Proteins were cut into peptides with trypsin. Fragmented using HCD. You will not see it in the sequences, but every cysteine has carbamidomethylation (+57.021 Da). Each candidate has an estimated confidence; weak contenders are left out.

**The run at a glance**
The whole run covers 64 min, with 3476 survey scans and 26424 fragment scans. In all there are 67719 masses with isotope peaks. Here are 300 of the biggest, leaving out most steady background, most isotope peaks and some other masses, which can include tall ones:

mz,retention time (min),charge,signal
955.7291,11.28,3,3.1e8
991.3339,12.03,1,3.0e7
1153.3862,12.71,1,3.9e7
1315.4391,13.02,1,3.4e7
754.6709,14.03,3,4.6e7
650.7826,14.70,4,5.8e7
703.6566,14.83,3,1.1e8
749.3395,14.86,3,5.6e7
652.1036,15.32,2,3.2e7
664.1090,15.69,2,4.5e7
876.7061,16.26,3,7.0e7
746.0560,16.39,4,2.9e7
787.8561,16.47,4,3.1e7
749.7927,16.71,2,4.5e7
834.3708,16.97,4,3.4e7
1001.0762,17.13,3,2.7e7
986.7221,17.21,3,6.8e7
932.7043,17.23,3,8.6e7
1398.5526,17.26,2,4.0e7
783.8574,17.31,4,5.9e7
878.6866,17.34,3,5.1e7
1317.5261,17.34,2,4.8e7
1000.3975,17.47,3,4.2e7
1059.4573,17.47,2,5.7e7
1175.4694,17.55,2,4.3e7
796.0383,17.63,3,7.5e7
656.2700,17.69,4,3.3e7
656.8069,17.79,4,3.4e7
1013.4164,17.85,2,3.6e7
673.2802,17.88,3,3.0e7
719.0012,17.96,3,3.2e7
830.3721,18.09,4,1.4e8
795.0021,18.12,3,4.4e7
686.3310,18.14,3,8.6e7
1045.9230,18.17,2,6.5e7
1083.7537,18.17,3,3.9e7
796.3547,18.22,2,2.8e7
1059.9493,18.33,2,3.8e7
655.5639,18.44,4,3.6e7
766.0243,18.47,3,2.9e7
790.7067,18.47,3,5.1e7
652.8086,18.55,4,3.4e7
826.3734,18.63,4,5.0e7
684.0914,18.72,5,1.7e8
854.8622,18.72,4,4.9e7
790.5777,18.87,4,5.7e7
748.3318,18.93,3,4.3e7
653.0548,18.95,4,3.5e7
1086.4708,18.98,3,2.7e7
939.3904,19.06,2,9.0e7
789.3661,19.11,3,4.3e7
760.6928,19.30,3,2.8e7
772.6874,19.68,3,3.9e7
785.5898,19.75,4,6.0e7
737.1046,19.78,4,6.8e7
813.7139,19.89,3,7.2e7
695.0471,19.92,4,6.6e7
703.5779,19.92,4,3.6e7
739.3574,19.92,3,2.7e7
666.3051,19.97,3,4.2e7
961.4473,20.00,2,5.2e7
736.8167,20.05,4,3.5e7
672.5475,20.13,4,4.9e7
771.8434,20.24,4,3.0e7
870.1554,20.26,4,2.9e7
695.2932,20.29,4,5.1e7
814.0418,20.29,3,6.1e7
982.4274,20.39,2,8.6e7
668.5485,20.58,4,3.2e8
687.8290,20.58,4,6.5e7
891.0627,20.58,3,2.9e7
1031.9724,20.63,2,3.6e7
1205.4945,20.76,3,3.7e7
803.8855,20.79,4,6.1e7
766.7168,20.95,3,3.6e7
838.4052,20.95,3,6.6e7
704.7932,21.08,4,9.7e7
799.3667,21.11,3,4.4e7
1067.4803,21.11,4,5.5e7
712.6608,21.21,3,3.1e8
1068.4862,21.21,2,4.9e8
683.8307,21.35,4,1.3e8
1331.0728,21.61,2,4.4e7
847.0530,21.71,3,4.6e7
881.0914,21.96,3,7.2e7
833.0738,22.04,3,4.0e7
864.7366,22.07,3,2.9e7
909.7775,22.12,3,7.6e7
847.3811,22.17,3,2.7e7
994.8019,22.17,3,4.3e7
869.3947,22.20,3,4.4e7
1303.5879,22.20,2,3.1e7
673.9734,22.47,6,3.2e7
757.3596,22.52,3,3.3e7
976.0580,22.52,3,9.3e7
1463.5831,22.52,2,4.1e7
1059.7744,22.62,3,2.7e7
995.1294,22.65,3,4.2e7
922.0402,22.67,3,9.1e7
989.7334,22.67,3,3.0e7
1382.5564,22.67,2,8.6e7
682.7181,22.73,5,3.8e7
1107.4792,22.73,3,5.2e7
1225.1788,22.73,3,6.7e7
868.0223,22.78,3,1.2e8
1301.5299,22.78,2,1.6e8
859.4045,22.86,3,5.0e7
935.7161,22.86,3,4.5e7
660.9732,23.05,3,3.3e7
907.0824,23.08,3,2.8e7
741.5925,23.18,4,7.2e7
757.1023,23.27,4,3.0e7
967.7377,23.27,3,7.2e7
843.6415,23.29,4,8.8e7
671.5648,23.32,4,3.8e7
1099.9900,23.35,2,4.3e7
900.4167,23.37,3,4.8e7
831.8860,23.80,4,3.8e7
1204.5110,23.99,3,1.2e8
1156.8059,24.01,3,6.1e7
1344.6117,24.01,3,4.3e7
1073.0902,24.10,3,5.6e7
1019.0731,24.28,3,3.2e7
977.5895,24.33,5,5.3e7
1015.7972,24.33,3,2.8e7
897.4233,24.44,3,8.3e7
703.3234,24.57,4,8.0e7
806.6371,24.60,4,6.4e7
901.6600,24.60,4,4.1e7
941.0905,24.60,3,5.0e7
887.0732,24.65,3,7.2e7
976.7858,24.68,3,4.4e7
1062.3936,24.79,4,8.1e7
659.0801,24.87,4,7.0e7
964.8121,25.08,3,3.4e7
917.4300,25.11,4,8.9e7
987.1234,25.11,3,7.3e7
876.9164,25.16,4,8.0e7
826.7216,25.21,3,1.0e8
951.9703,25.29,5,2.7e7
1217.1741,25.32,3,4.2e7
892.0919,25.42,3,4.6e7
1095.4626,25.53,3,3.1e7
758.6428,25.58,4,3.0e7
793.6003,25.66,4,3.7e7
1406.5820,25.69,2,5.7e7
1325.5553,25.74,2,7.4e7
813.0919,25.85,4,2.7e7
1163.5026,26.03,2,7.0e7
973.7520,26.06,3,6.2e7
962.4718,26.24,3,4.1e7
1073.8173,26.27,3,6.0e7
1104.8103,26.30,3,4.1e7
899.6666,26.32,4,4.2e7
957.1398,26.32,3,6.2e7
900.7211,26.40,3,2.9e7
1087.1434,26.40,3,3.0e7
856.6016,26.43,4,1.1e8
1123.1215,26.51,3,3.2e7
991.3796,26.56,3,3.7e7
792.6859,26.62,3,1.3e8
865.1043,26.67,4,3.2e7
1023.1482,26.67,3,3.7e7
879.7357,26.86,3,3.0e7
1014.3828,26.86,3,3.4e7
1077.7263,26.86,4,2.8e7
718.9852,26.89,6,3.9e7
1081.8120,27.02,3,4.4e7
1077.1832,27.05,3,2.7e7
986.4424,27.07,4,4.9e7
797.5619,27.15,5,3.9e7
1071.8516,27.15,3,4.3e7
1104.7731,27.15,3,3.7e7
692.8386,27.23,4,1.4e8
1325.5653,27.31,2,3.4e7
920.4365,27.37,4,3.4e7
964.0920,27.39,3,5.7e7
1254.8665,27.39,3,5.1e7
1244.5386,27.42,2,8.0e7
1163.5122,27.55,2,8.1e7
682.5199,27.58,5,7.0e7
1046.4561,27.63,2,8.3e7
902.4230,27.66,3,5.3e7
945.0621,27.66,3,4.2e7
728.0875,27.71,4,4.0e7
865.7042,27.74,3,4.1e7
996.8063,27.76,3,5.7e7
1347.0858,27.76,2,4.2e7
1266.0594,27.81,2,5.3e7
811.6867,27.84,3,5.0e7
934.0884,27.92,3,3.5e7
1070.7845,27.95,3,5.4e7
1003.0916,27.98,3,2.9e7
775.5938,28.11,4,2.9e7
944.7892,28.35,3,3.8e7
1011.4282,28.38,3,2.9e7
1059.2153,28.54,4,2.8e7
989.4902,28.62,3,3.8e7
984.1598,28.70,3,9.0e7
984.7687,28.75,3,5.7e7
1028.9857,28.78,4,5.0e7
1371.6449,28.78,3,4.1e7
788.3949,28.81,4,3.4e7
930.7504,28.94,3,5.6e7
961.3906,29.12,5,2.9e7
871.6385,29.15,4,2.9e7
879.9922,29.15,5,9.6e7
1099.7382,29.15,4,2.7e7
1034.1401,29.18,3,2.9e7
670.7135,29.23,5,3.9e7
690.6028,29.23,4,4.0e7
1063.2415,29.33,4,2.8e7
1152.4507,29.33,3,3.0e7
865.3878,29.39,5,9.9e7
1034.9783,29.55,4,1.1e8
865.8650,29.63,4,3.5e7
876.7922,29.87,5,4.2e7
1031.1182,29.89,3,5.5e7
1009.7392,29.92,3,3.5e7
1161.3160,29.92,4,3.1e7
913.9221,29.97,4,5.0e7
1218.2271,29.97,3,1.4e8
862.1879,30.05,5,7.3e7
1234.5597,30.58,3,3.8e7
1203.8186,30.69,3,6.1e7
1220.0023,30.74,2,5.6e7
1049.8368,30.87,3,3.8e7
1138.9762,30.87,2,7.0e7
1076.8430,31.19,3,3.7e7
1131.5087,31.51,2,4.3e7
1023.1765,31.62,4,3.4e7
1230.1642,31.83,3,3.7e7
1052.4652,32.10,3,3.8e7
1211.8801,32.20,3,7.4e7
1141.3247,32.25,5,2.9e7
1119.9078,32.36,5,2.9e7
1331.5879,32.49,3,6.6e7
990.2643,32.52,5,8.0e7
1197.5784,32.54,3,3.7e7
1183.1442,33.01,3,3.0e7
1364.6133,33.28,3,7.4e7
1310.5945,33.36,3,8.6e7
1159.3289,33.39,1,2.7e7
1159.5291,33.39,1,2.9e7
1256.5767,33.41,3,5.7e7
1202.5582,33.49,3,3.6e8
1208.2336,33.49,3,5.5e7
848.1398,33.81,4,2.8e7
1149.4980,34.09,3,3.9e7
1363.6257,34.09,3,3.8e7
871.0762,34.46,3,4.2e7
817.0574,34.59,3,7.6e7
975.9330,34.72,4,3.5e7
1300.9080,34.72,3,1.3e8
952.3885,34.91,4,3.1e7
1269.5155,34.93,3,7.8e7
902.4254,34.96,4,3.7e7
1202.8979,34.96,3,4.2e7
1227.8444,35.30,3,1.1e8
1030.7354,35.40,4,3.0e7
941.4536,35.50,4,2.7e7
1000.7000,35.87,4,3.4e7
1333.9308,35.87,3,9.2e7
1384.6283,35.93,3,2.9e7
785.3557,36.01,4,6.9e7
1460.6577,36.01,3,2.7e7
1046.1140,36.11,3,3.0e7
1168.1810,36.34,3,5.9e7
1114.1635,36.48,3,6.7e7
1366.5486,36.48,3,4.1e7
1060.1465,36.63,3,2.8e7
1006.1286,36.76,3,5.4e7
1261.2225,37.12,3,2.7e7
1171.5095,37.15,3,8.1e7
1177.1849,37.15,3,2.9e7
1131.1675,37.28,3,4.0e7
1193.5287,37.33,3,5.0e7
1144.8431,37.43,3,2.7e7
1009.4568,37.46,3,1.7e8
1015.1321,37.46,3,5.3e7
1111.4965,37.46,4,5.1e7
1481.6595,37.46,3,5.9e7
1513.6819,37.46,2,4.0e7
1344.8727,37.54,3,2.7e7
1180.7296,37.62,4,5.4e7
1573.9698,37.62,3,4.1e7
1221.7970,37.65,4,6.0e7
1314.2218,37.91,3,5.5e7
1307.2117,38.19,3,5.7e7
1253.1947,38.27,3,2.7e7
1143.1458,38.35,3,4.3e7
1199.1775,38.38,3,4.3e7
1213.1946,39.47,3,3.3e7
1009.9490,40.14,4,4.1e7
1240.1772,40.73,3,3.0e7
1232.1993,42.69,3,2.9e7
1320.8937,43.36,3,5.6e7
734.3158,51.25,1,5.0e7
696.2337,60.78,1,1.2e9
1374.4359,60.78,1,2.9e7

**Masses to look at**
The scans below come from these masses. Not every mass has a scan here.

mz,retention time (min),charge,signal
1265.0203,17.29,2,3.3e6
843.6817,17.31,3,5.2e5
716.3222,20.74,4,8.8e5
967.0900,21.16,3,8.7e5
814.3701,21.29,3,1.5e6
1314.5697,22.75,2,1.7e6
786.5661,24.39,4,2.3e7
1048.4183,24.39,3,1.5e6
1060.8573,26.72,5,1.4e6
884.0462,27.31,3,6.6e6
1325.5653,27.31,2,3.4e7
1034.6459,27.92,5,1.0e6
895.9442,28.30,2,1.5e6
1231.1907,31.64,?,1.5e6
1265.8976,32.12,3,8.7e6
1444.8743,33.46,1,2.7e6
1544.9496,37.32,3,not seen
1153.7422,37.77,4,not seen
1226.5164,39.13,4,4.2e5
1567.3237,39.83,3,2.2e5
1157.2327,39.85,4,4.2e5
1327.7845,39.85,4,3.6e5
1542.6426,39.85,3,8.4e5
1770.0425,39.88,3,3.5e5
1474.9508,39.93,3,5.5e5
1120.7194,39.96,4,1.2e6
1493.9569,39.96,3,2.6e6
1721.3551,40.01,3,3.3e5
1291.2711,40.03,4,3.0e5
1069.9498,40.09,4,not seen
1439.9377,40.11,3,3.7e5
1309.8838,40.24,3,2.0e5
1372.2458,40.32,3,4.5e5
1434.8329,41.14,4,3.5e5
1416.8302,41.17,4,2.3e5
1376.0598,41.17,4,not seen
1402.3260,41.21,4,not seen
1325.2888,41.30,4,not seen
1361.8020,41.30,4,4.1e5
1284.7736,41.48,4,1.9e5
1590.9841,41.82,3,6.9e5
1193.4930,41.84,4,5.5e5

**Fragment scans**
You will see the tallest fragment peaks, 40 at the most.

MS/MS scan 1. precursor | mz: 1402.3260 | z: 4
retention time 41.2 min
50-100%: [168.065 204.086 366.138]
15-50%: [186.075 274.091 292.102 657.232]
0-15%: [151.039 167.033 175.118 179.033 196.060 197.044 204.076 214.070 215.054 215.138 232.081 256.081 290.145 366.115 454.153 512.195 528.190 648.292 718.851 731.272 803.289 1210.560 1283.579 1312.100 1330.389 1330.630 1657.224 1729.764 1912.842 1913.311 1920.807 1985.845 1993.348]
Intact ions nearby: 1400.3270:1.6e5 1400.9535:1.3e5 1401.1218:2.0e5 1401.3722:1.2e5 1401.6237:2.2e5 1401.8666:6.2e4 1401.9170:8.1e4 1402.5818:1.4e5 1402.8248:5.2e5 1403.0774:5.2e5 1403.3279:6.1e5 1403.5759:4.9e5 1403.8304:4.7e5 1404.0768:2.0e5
Assigned peaks: no ion series assigned
Assignment: unassigned

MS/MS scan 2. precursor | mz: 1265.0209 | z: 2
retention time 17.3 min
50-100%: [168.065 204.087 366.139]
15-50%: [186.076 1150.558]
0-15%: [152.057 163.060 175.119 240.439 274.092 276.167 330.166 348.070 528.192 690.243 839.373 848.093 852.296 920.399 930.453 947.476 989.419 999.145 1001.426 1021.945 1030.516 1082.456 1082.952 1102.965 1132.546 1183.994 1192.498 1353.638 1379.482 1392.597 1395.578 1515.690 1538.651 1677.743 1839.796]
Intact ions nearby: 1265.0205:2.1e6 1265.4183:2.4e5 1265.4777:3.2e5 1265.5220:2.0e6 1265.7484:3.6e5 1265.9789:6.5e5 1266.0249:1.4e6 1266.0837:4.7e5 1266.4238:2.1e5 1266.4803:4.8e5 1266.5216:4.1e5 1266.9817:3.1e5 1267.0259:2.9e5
Assigned peaks: 175.119 is y1 | 276.167 is y2 | 330.166 is b3 | 168.065 is HexNAc-2H2O | 186.076 is HexNAc-H2O | 204.087 is HexNAc | 366.139 is HexHexNAc | 528.192 is Hex2HexNAc | 839.373 is Y4^2 | 920.399 is Y5^2 | 947.476 is Y0 | 1150.558 is Y1 | 1353.638 is Y2 | 1515.690 is Y3 | 1677.743 is Y4 | 1839.796 is Y5
Assignment: SELVNETR carrying about 1582 Da of N-glycan of unsettled composition
Chance of being right: 0.90

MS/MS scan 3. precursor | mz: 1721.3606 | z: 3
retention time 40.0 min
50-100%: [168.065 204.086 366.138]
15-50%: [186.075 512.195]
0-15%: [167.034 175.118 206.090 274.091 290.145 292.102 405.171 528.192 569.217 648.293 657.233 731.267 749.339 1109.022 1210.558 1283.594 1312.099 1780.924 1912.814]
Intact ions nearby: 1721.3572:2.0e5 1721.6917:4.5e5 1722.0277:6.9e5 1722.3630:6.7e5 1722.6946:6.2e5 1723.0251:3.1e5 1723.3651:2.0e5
Assigned peaks: 175.118 is y1 | 290.145 is y2 | 405.171 is y3 | 648.293 is y6 | 749.339 is y7 | 168.065 is HexNAc-2H2O | 186.075 is HexNAc-H2O | 204.086 is HexNAc | 274.091 is NeuAc-H2O | 292.102 is NeuAc | 366.138 is HexHexNAc | 512.195 is HexHexNAcFuc | 528.192 is Hex2HexNAc | 657.233 is HexHexNAcNeuAc | 1109.022 is Y0^2 | 1210.558 is Y1^2 | 1283.594 is Y1+Fuc^2 | 1312.099 is Y2^2
Assignment: SLGSGGSVSQLFSNFTGSVDDR, glycosylated (about 2944 Da of glycan, composition uncertain), taking the precursor as the M+1 isotope peak
Chance of being right: 0.90

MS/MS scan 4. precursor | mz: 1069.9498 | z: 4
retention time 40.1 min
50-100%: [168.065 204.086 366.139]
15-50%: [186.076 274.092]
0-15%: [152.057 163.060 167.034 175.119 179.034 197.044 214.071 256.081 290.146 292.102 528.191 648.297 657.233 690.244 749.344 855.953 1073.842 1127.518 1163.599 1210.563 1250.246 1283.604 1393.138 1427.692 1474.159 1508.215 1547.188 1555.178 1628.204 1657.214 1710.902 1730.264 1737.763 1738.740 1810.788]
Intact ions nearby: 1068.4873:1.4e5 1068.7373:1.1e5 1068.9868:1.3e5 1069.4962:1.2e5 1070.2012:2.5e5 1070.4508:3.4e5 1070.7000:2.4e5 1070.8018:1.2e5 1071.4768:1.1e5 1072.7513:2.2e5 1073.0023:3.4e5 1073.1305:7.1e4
Assigned peaks: no ion series assigned
Assignment: unassigned

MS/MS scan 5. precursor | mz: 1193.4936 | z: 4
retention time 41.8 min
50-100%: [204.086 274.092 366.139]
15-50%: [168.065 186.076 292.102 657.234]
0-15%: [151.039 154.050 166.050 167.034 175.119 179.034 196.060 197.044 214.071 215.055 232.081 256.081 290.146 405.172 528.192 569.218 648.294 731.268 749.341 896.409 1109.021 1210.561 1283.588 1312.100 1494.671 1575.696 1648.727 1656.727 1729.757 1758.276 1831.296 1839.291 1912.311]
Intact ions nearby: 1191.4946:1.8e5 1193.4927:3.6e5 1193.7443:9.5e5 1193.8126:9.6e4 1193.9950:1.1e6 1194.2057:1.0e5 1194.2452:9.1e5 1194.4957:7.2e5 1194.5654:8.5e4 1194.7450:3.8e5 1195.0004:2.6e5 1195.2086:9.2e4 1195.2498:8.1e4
Assigned peaks: 175.119 is y1 | 290.146 is y2 | 405.172 is y3 | 648.294 is y6 | 749.341 is y7 | 896.409 is y8 | 168.065 is HexNAc-2H2O | 186.076 is HexNAc-H2O | 204.086 is HexNAc | 274.092 is NeuAc-H2O | 292.102 is NeuAc | 366.139 is HexHexNAc | 528.192 is Hex2HexNAc | 657.234 is HexHexNAcNeuAc | 1109.021 is Y0^2 | 1210.561 is Y1^2 | 1283.588 is Y1+Fuc^2 | 1312.100 is Y2^2
Assignment: SLGSGGSVSQLFSN[+2553.9097]FTGSVDDR
Chance of being right: 0.90

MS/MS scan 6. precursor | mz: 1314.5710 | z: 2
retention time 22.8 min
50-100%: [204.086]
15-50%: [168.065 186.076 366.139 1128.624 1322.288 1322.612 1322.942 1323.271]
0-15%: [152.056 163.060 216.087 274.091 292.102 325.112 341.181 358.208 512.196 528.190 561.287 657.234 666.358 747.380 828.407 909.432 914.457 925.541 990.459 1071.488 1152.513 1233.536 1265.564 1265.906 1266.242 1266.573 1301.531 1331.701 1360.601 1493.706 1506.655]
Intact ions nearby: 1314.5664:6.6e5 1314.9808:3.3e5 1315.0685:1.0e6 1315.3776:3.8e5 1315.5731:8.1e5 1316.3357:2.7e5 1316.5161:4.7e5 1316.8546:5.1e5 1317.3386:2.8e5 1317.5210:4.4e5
Assigned peaks: no ion series assigned
Assignment: unidentified

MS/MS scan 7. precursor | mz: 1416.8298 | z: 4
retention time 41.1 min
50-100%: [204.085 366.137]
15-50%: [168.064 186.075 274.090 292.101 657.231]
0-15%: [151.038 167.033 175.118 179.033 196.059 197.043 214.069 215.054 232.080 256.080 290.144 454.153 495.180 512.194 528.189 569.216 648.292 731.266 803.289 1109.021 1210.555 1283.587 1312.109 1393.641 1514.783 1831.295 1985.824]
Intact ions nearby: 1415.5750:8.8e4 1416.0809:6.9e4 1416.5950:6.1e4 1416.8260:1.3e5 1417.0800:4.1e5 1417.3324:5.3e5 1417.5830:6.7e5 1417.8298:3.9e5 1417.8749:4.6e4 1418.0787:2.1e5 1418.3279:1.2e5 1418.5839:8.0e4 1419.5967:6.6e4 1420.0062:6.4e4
Assigned peaks: no ion series assigned
Assignment: unidentified

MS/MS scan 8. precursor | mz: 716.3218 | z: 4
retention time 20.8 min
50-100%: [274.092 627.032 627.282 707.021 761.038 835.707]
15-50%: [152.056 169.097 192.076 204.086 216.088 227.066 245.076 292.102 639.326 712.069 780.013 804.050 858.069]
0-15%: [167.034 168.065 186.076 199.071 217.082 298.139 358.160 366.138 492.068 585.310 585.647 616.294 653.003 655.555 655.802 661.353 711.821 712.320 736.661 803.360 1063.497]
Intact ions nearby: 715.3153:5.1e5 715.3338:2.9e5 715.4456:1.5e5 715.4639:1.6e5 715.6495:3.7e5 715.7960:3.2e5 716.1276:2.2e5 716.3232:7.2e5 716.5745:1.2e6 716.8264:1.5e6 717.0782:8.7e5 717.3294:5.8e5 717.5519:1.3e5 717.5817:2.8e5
Assigned peaks: 661.353 is y6 | 1063.497 is y10 | 616.294 is y12^2 | 736.661 is y21^3 | 803.360 is y23^3 | 835.707 is y24^3 | 627.032 is y24^4 | 245.076 is b2 | 358.160 is b3 | 227.066 is b2-H2O | 217.082 is a2 | 711.821 is p-H2O^4 | 712.069 is p-NH3^4 | 298.139 is int. PAE | 627.282 is y24^4 M+1 | 712.320 is p-NH3^4 M+1
Assignment: EDLPAEN[+0.9840]GETKTEESPASDEAGEKEAK
Chance of being right: 0.75

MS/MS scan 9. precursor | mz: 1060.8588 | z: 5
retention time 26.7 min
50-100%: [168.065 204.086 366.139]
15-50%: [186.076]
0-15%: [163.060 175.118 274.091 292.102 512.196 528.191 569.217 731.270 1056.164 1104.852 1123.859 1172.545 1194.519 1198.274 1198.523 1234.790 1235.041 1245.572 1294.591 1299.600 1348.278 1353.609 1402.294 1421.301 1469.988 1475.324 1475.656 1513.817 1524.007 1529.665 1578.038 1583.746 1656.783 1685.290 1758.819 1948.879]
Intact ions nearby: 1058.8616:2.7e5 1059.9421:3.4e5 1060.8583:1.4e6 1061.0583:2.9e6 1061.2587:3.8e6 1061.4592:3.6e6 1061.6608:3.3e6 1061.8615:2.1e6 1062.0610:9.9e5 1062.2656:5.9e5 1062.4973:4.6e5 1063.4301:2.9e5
Assigned peaks: no ion series assigned
Assignment: not identified

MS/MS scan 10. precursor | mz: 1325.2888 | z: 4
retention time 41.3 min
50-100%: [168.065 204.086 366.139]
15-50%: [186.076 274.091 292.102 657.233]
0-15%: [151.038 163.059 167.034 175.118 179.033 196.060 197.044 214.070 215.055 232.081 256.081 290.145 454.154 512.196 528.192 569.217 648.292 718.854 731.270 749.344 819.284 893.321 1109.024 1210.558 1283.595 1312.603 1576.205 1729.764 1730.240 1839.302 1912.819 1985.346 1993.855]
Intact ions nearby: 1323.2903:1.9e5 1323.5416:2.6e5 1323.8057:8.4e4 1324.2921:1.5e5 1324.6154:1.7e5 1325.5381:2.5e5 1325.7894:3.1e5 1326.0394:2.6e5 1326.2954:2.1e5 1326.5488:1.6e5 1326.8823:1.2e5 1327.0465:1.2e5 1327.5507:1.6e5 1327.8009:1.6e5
Assigned peaks: no ion series assigned
Assignment: unknown

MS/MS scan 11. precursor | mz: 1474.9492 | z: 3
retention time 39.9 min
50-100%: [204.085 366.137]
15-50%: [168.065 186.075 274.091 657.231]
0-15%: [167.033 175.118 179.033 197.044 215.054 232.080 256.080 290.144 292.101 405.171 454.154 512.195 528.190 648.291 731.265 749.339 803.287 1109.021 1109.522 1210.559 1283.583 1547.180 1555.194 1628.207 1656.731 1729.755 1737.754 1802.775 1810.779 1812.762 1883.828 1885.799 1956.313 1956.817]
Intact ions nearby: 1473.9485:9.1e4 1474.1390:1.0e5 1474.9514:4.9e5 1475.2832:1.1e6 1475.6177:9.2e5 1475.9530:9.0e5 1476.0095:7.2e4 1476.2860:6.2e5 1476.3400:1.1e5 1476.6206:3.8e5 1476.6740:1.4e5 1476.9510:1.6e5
Assigned peaks: 175.118 is y1 | 290.144 is y2 | 405.171 is y3 | 648.291 is y6 | 749.339 is y7 | 168.065 is HexNAc-2H2O | 186.075 is HexNAc-H2O | 204.085 is HexNAc | 274.091 is NeuAc-H2O | 292.101 is NeuAc | 366.137 is HexHexNAc | 512.195 is HexHexNAcFuc | 528.190 is Hex2HexNAc | 657.231 is HexHexNAcNeuAc | 1109.021 is Y0^2 | 1210.559 is Y1^2 | 1283.583 is Y1+Fuc^2 | 1109.522 is Y0^2 M+1
Assignment: SLGSGGSVSQLFSNFTGSVDDR with an N-glycan of about 2206 Da, composition not settled
Chance of being right: 0.90

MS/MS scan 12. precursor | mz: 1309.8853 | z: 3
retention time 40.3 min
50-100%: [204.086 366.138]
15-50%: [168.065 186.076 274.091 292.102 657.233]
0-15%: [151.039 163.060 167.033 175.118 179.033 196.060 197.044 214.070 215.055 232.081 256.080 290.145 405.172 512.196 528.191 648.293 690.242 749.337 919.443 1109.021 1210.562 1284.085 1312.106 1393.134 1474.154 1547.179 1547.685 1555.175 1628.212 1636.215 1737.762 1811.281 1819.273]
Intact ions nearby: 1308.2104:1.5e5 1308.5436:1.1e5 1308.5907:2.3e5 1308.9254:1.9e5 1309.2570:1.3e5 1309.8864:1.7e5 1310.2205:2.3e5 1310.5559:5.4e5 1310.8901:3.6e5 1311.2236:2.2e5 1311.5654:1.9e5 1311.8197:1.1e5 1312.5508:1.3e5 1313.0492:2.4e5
Assigned peaks: 175.118 is y1 | 290.145 is y2 | 405.172 is y3 | 648.293 is y6 | 749.337 is y7 | 168.065 is HexNAc-2H2O | 186.076 is HexNAc-H2O | 204.086 is HexNAc | 274.091 is NeuAc-H2O | 292.102 is NeuAc | 366.138 is HexHexNAc | 528.191 is Hex2HexNAc | 657.233 is HexHexNAcNeuAc | 1109.021 is Y0^2 | 1210.562 is Y1^2 | 1312.106 is Y2^2 | 1393.134 is Y3^2 | 1474.154 is Y4^2 | 1555.175 is Y5^2
Assignment: SLGSGGSVSQLFSNFTGSVDDR, glycosylated (about 1711 Da of glycan, composition uncertain)
Chance of being right: 0.90

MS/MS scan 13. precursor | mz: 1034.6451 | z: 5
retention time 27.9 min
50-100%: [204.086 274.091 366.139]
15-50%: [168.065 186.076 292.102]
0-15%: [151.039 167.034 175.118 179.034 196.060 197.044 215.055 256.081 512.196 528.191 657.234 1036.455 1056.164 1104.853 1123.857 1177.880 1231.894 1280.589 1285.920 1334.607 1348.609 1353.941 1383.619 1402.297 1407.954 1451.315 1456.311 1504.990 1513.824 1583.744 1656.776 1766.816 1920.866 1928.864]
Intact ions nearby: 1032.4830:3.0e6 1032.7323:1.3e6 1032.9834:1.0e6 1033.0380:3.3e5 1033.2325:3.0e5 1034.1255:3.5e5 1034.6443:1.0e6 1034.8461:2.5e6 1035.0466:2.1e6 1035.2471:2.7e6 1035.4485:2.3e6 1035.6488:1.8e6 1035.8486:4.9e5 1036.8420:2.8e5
Assigned peaks: no ion series assigned
Assignment: unidentified

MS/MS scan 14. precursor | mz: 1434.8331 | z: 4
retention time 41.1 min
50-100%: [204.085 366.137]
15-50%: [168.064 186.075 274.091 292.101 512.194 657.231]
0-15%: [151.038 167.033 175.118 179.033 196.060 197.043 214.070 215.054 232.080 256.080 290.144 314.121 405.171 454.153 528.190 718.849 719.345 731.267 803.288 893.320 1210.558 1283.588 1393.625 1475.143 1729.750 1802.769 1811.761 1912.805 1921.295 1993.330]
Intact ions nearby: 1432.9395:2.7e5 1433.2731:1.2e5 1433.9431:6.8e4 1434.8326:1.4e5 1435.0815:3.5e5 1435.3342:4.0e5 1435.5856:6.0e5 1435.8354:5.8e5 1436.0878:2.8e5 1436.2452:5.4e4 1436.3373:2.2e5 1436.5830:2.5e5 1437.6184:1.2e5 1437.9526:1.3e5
Assigned peaks: no ion series assigned
Assignment: unknown

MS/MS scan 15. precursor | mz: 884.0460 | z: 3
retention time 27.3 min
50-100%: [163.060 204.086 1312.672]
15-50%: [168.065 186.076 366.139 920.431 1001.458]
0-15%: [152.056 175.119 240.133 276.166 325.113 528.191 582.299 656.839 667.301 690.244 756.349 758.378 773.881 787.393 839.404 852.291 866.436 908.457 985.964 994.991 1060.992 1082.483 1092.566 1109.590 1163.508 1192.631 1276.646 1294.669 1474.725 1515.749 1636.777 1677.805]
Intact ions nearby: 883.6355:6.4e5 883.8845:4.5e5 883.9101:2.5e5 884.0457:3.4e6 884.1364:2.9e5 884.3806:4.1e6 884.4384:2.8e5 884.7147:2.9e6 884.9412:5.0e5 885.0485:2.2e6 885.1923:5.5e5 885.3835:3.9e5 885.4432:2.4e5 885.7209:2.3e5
Assigned peaks: 175.119 is y1 | 276.166 is y2 | 240.133 is b3-H2O | 168.065 is HexNAc-2H2O | 186.076 is HexNAc-H2O | 204.086 is HexNAc | 366.139 is HexHexNAc | 528.191 is Hex2HexNAc | 656.839 is Y1^2 | 758.378 is Y2^2 | 839.404 is Y3^2 | 920.431 is Y4^2 | 1001.458 is Y5^2 | 1109.590 is Y0 | 1312.672 is Y1 | 1515.749 is Y2 | 1677.805 is Y3
Assignment: GSLSYLNVTR with an N-glycan of about 1541 Da, composition not settled
Chance of being right: 0.90

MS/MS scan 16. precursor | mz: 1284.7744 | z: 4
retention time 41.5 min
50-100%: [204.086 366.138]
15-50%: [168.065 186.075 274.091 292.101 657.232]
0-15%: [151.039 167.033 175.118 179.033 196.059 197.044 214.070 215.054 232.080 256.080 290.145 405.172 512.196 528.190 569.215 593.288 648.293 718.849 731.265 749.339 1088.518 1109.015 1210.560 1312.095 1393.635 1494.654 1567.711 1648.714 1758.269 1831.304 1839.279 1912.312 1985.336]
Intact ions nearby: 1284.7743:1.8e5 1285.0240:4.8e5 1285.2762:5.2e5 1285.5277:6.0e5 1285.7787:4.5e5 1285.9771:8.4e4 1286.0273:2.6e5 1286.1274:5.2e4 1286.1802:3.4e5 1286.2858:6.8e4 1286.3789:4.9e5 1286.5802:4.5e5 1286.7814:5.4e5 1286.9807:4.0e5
Assigned peaks: 175.118 is y1 | 290.145 is y2 | 405.172 is y3 | 648.293 is y6 | 749.339 is y7 | 168.065 is HexNAc-2H2O | 186.075 is HexNAc-H2O | 204.086 is HexNAc | 274.091 is NeuAc-H2O | 292.101 is NeuAc | 366.138 is HexHexNAc | 512.196 is HexHexNAcFuc | 528.190 is Hex2HexNAc | 657.232 is HexHexNAcNeuAc | 1109.015 is Y0^2 | 1210.560 is Y1^2 | 1312.095 is Y2^2
Assignment: SLGSGGSVSQLFSN[+2919.0419]FTGSVDDR
Chance of being right: 0.90

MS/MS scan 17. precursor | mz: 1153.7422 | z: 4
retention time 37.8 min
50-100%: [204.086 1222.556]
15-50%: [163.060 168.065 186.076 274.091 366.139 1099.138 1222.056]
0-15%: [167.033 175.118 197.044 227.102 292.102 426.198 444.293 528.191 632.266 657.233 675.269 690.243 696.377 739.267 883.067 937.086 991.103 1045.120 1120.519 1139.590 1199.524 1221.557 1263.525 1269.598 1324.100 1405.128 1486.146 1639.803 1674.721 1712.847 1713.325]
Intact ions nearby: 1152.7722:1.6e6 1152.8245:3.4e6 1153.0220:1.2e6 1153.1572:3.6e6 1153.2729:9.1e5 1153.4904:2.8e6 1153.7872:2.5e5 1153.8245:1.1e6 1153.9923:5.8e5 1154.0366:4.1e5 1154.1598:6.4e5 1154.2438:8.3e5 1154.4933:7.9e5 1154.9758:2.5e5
Assigned peaks: no ion series assigned
Assignment: no reliable match

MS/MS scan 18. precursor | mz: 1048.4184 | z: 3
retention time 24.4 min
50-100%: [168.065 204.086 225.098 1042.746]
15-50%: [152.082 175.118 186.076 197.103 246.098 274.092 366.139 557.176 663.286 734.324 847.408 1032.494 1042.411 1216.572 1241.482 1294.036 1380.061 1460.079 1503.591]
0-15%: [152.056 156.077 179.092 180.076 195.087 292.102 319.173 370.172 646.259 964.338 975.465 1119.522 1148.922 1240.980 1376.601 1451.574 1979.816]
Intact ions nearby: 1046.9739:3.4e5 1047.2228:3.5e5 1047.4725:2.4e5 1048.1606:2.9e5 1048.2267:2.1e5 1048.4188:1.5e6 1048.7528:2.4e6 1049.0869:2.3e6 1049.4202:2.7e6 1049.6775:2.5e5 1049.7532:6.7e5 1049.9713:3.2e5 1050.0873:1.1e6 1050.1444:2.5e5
Assigned peaks: 175.118 is y1 | 319.173 is y3 | 663.286 is y6 | 734.324 is y7 | 847.408 is y8 | 975.465 is y9 | 1032.494 is y10 | 1119.522 is y11 | 1216.572 is y12 | 1376.601 is y13 | 1979.816 is y18 | 1294.036 is y23^2 | 1380.061 is y25^2 | 1460.079 is y26^2 | 1503.591 is y27^2 | 225.098 is b2 | 557.176 is b5 | 964.338 is b16^2 | 1148.922 is b20^2 | 1240.980 is b22^2 | 646.259 is y6-NH3 | 1451.574 is y26-NH3^2 | 197.103 is a2 | 1042.411 is p-H2O^3 | 1042.746 is p-NH3^3 | 370.172 is int. PSGQ | 1241.482 is b22^2 M+1
Assignment: HSCGDGFCSRPNMCTCPSGQIAPSCGSR
Chance of being right: 0.99

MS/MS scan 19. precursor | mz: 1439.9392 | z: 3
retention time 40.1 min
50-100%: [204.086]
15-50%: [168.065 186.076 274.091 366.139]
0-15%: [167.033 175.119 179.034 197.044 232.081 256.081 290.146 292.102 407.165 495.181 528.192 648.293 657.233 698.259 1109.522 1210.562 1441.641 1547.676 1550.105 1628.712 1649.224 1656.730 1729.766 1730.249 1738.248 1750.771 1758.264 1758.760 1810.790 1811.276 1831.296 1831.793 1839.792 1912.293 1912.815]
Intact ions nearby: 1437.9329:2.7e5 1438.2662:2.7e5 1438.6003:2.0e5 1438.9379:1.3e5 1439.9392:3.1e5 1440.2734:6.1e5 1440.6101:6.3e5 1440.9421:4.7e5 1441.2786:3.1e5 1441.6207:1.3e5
Assigned peaks: no ion series assigned
Assignment: not identified

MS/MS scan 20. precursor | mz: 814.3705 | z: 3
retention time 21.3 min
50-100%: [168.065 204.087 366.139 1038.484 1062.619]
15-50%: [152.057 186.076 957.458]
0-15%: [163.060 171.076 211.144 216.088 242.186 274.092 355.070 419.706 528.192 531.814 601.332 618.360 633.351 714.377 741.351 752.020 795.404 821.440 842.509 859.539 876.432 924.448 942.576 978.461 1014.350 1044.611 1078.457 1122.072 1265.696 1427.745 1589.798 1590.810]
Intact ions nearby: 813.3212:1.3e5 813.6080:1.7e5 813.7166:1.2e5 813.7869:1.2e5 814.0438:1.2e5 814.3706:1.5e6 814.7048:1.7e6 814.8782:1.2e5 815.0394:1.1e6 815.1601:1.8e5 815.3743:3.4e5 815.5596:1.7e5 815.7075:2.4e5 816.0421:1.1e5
Assigned peaks: no ion series assigned
Assignment: no peptide assigned

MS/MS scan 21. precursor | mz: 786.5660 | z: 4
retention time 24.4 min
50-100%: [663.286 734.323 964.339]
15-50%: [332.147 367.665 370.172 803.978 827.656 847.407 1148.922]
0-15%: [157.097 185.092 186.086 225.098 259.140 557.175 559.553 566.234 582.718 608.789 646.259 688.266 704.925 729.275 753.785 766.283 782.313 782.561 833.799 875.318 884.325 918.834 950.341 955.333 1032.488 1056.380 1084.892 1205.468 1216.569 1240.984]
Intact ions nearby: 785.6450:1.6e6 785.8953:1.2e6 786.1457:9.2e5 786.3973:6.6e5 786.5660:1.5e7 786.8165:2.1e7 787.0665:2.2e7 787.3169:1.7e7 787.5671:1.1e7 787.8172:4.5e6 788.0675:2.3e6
Same neutral mass as scan 18, in a different charge state and at about the same time. Shared peaks include that scan's b16^2, b20^2, b22^2, y6, y7, y8, y10 and y12.
Assigned peaks: 566.234 is y5 | 663.286 is y6 | 332.147 is y6^2 | 734.323 is y7 | 367.665 is y7^2 | 847.407 is y8 | 1032.488 is y10 | 1216.569 is y12 | 608.789 is y12^2 | 225.098 is b2 | 557.175 is b5 | 582.718 is b10^2 | 688.266 is b12^2 | 753.785 is b13^2 | 833.799 is b14^2 | 884.325 is b15^2 | 964.339 is b16^2 | 1056.380 is b18^2 | 1084.892 is b19^2 | 1148.922 is b20^2 | 766.283 is b20^3 | 1205.468 is b21^2 | 803.978 is b21^3 | 1240.984 is b22^2 | 827.656 is b22^3 | 646.259 is y6-NH3 | 875.318 is b15-H2O^2 | 955.333 is b16-H2O^2 | 782.313 is p-NH3^4 | 157.097 is int. PS-CO | 185.092 is int. PS | 186.086 is int. GQ | 370.172 is int. PSGQ | 782.561 is p-NH3^4 M+1
Assignment: HSCGDGFCSRPNMCTCPSGQIAPSCGSR
Chance of being right: 0.99

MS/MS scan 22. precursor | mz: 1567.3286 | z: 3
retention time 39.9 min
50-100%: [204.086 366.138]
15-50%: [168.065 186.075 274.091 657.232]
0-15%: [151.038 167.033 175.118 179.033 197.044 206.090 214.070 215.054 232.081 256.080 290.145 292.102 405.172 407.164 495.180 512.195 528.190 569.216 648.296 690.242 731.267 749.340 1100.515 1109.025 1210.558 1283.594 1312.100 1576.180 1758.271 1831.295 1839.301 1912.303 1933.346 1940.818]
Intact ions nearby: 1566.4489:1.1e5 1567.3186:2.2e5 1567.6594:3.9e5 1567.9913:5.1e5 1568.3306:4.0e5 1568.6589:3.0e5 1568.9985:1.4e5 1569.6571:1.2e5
Assigned peaks: 175.118 is y1 | 290.145 is y2 | 405.172 is y3 | 648.296 is y6 | 749.340 is y7 | 168.065 is HexNAc-2H2O | 186.075 is HexNAc-H2O | 204.086 is HexNAc | 366.138 is HexHexNAc | 512.195 is HexHexNAcFuc | 528.190 is Hex2HexNAc | 1109.025 is Y0^2 | 1210.558 is Y1^2 | 1283.594 is Y1+Fuc^2 | 1312.100 is Y2^2
Assignment: SLGSGGSVSQLFSNFTGSVDDR plus an N-glycan near 2483 Da; its composition is open
Chance of being right: 0.90

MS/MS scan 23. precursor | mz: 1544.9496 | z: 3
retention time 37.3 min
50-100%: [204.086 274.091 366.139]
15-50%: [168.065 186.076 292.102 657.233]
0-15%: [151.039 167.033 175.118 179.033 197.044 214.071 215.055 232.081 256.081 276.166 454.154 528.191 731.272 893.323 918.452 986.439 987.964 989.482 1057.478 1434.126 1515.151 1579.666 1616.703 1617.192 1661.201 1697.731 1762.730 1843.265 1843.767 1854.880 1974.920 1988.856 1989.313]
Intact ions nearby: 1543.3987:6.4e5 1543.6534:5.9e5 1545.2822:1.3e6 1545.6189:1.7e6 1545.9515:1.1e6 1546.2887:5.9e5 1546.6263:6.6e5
Assigned peaks: no ion series assigned
Assignment: none found

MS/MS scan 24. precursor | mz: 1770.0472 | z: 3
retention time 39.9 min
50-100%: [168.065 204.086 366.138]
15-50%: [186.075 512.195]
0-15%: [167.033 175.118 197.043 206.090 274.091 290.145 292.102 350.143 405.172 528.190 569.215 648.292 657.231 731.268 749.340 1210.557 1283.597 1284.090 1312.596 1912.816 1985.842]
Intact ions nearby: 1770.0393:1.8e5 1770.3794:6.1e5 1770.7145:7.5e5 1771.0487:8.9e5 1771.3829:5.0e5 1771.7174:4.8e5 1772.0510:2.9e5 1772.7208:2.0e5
Assigned peaks: 175.118 is y1 | 290.145 is y2 | 405.172 is y3 | 648.292 is y6 | 749.340 is y7 | 168.065 is HexNAc-2H2O | 186.075 is HexNAc-H2O | 204.086 is HexNAc | 274.091 is NeuAc-H2O | 292.102 is NeuAc | 366.138 is HexHexNAc | 512.195 is HexHexNAcFuc | 528.190 is Hex2HexNAc | 657.231 is HexHexNAcNeuAc | 1210.557 is Y1^2 | 1283.597 is Y1+Fuc^2 | 1284.090 is Y1+Fuc^2 M+1
Assignment: SLGSGGSVSQLFSNFTGSVDDR carrying about 3090 Da of N-glycan of unsettled composition, taking the precursor as the M+1 isotope peak
Chance of being right: 0.90

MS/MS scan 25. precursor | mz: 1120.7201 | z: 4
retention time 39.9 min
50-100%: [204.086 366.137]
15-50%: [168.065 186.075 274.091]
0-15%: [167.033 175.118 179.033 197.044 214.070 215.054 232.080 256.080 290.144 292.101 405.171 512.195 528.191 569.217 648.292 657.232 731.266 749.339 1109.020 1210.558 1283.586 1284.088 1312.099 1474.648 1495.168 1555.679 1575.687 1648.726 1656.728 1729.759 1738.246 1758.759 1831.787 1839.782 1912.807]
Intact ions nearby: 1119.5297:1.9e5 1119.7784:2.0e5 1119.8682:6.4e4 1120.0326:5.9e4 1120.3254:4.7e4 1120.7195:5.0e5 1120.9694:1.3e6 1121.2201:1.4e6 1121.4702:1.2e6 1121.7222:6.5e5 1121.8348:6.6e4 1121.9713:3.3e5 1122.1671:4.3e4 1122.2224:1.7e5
Assigned peaks: 175.118 is y1 | 290.144 is y2 | 405.171 is y3 | 648.292 is y6 | 749.339 is y7 | 168.065 is HexNAc-2H2O | 186.075 is HexNAc-H2O | 204.086 is HexNAc | 274.091 is NeuAc-H2O | 292.101 is NeuAc | 366.137 is HexHexNAc | 512.195 is HexHexNAcFuc | 528.191 is Hex2HexNAc | 657.232 is HexHexNAcNeuAc | 1109.020 is Y0^2 | 1210.558 is Y1^2 | 1283.586 is Y1+Fuc^2 | 1312.099 is Y2^2 | 1284.088 is Y1+Fuc^2 M+1
Assignment: SLGSGGSVSQLFSN[+2262.8143]FTGSVDDR
Chance of being right: 0.90

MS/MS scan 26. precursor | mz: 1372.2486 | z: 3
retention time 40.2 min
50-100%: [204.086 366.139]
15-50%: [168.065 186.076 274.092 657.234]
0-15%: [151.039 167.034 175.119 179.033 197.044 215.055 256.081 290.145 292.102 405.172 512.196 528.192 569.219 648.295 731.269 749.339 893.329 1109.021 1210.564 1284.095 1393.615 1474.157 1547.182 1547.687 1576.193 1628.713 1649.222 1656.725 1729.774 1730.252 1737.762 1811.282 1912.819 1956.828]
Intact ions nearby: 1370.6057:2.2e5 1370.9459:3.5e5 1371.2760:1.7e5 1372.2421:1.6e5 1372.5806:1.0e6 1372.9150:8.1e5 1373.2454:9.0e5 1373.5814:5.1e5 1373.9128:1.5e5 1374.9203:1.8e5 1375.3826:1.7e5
Assigned peaks: 175.119 is y1 | 290.145 is y2 | 405.172 is y3 | 648.295 is y6 | 749.339 is y7 | 168.065 is HexNAc-2H2O | 186.076 is HexNAc-H2O | 204.086 is HexNAc | 274.092 is NeuAc-H2O | 292.102 is NeuAc | 366.139 is HexHexNAc | 512.196 is HexHexNAcFuc | 528.192 is Hex2HexNAc | 657.234 is HexHexNAcNeuAc | 1109.021 is Y0^2 | 1210.564 is Y1^2 | 1474.157 is Y4^2
Assignment: SLGSGGSVSQLFSN[+1897.6821]FTGSVDDR
Chance of being right: 0.90

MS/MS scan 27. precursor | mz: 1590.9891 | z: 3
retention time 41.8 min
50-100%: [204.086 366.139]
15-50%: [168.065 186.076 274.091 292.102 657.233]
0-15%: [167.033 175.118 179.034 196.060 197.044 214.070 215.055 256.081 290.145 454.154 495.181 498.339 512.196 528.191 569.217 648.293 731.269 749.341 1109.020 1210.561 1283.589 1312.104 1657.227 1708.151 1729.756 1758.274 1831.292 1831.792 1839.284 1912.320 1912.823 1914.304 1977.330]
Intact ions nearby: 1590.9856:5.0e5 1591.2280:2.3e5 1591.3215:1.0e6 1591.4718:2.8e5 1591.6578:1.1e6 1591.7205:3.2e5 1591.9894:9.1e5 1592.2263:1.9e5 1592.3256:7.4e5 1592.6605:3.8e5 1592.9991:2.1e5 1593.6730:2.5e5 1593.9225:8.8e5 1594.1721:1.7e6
Assigned peaks: no ion series assigned
Assignment: not identified

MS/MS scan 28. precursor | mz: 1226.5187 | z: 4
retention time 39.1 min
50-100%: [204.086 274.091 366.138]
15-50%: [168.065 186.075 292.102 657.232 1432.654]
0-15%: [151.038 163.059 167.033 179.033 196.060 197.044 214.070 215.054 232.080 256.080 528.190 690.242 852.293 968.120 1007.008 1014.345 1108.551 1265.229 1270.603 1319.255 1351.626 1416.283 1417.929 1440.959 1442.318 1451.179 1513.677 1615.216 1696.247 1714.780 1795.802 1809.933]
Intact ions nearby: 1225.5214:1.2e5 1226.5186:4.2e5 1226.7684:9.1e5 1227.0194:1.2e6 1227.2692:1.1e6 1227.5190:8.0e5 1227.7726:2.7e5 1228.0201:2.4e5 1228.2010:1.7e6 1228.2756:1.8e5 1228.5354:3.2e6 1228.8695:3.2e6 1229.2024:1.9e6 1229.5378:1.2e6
Assigned peaks: no ion series assigned
Assignment: none found

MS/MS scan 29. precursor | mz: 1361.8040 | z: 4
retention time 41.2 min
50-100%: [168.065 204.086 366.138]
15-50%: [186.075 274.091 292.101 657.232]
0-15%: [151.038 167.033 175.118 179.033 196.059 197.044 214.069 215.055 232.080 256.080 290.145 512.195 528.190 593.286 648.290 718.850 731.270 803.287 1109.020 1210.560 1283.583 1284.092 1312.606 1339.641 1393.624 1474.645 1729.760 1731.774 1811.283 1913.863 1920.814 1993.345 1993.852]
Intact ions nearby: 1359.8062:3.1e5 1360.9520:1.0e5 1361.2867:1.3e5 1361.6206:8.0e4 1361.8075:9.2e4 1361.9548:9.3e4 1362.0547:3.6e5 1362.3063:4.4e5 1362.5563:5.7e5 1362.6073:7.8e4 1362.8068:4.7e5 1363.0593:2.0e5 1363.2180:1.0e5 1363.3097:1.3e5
Assigned peaks: no ion series assigned
Assignment: none found

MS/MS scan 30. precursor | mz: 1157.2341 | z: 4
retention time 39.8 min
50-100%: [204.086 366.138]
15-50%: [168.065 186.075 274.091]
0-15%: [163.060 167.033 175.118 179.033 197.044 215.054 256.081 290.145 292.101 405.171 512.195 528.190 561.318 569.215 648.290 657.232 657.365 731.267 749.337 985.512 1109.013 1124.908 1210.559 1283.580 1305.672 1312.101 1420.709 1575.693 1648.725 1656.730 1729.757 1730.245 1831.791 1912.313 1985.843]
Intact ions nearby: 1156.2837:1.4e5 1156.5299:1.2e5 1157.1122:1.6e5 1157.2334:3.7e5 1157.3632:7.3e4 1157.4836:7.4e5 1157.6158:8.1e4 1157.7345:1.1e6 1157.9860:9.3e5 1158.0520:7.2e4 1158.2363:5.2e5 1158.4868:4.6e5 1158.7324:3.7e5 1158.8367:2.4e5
Assigned peaks: 175.118 is y1 | 290.145 is y2 | 405.171 is y3 | 648.290 is y6 | 749.337 is y7 | 168.065 is HexNAc-2H2O | 186.075 is HexNAc-H2O | 204.086 is HexNAc | 274.091 is NeuAc-H2O | 292.101 is NeuAc | 366.138 is HexHexNAc | 512.195 is HexHexNAcFuc | 528.190 is Hex2HexNAc | 657.232 is HexHexNAcNeuAc | 1109.013 is Y0^2 | 1210.559 is Y1^2 | 1283.580 is Y1+Fuc^2 | 1312.101 is Y2^2
Assignment: SLGSGGSVSQLFSNFTGSVDDR plus an N-glycan near 2409 Da; its composition is open
Chance of being right: 0.90

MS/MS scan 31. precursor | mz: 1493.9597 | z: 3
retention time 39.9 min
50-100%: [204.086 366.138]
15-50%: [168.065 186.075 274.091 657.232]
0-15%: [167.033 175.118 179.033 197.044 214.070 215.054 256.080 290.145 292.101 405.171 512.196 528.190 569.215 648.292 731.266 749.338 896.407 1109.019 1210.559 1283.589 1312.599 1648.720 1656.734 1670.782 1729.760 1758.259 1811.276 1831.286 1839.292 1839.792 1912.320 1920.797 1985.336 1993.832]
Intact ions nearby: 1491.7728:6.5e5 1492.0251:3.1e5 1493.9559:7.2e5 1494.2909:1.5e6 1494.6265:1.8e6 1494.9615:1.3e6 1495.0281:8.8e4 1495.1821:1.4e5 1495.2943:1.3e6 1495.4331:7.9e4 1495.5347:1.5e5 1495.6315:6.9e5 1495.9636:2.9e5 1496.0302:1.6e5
Assigned peaks: 175.118 is y1 | 290.145 is y2 | 405.171 is y3 | 648.292 is y6 | 749.338 is y7 | 896.407 is y8 | 168.065 is HexNAc-2H2O | 186.075 is HexNAc-H2O | 204.086 is HexNAc | 274.091 is NeuAc-H2O | 292.101 is NeuAc | 366.138 is HexHexNAc | 512.196 is HexHexNAcFuc | 528.190 is Hex2HexNAc | 657.232 is HexHexNAcNeuAc | 1109.019 is Y0^2 | 1210.559 is Y1^2 | 1283.589 is Y1+Fuc^2
Assignment: SLGSGGSVSQLFSN[+2262.8143]FTGSVDDR
Chance of being right: 0.90

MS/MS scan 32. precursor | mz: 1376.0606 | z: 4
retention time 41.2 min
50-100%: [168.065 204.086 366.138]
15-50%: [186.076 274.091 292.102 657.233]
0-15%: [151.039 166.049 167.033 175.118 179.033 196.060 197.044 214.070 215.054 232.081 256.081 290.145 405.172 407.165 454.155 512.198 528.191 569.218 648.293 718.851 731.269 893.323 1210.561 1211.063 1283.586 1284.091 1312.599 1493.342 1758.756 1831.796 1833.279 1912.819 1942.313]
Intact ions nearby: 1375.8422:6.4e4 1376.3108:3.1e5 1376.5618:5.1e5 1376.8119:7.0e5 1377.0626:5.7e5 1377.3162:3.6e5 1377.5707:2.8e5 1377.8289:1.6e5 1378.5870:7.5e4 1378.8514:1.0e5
Assigned peaks: no ion series assigned
Assignment: unidentified

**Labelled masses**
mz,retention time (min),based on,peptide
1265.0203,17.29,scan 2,SELVNETR carrying about 1582 Da of N-glycan of unsettled composition
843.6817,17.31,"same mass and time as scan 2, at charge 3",SELVNETR plus an N-glycan near 1582 Da; its composition is open
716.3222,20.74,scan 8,EDLPAEN[+0.9840]GETKTEESPASDEAGEKEAK (uncertain)
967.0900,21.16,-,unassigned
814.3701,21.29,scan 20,unassigned
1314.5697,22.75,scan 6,unassigned
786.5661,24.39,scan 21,HSCGDGFCSRPNMCTCPSGQIAPSCGSR
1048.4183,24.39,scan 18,HSCGDGFCSRPNMCTCPSGQIAPSCGSR
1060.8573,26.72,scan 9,unassigned
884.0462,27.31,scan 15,GSLSYLNVTR plus an N-glycan near 1541 Da; its composition is open
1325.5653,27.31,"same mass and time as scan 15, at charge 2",GSLSYLNVTR carrying about 1541 Da of N-glycan of unsettled composition
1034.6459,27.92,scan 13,unassigned
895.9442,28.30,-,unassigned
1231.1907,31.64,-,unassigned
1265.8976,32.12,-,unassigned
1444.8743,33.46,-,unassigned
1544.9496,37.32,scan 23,unassigned
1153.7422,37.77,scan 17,unassigned
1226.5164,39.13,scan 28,unassigned
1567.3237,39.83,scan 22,SLGSGGSVSQLFSNFTGSVDDR plus an N-glycan near 2483 Da; its composition is open
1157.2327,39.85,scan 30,SLGSGGSVSQLFSNFTGSVDDR carrying about 2409 Da of N-glycan of unsettled composition
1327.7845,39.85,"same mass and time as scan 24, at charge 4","SLGSGGSVSQLFSNFTGSVDDR plus an N-glycan near 3090 Da; its composition is open, taking the precursor as the M+1 isotope peak"
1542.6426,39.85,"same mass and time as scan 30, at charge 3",SLGSGGSVSQLFSNFTGSVDDR plus an N-glycan near 2409 Da; its composition is open
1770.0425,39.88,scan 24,"SLGSGGSVSQLFSNFTGSVDDR with an N-glycan of about 3090 Da, composition not settled, taking the precursor as the M+1 isotope peak"
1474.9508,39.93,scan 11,SLGSGGSVSQLFSNFTGSVDDR carrying about 2206 Da of N-glycan of unsettled composition
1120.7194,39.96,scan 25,SLGSGGSVSQLFSN[+2262.8143]FTGSVDDR
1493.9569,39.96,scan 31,SLGSGGSVSQLFSN[+2262.8143]FTGSVDDR
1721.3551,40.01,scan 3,"SLGSGGSVSQLFSNFTGSVDDR, glycosylated (about 2944 Da of glycan, composition uncertain), taking the precursor as the M+1 isotope peak"
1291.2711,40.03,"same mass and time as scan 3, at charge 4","SLGSGGSVSQLFSNFTGSVDDR plus an N-glycan near 2944 Da; its composition is open, taking the precursor as the M+1 isotope peak"
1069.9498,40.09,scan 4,unassigned
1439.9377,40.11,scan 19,unassigned
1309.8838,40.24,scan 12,"SLGSGGSVSQLFSNFTGSVDDR with an N-glycan of about 1711 Da, composition not settled"
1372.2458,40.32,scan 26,SLGSGGSVSQLFSN[+1897.6821]FTGSVDDR
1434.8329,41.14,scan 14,unassigned
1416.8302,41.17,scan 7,unassigned
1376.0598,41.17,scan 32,unassigned
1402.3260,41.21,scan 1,unassigned
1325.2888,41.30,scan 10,unassigned
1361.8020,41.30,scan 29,unassigned
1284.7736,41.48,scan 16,SLGSGGSVSQLFSN[+2919.0419]FTGSVDDR
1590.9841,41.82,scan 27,unassigned
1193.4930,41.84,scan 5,SLGSGGSVSQLFSN[+2553.9097]FTGSVDDR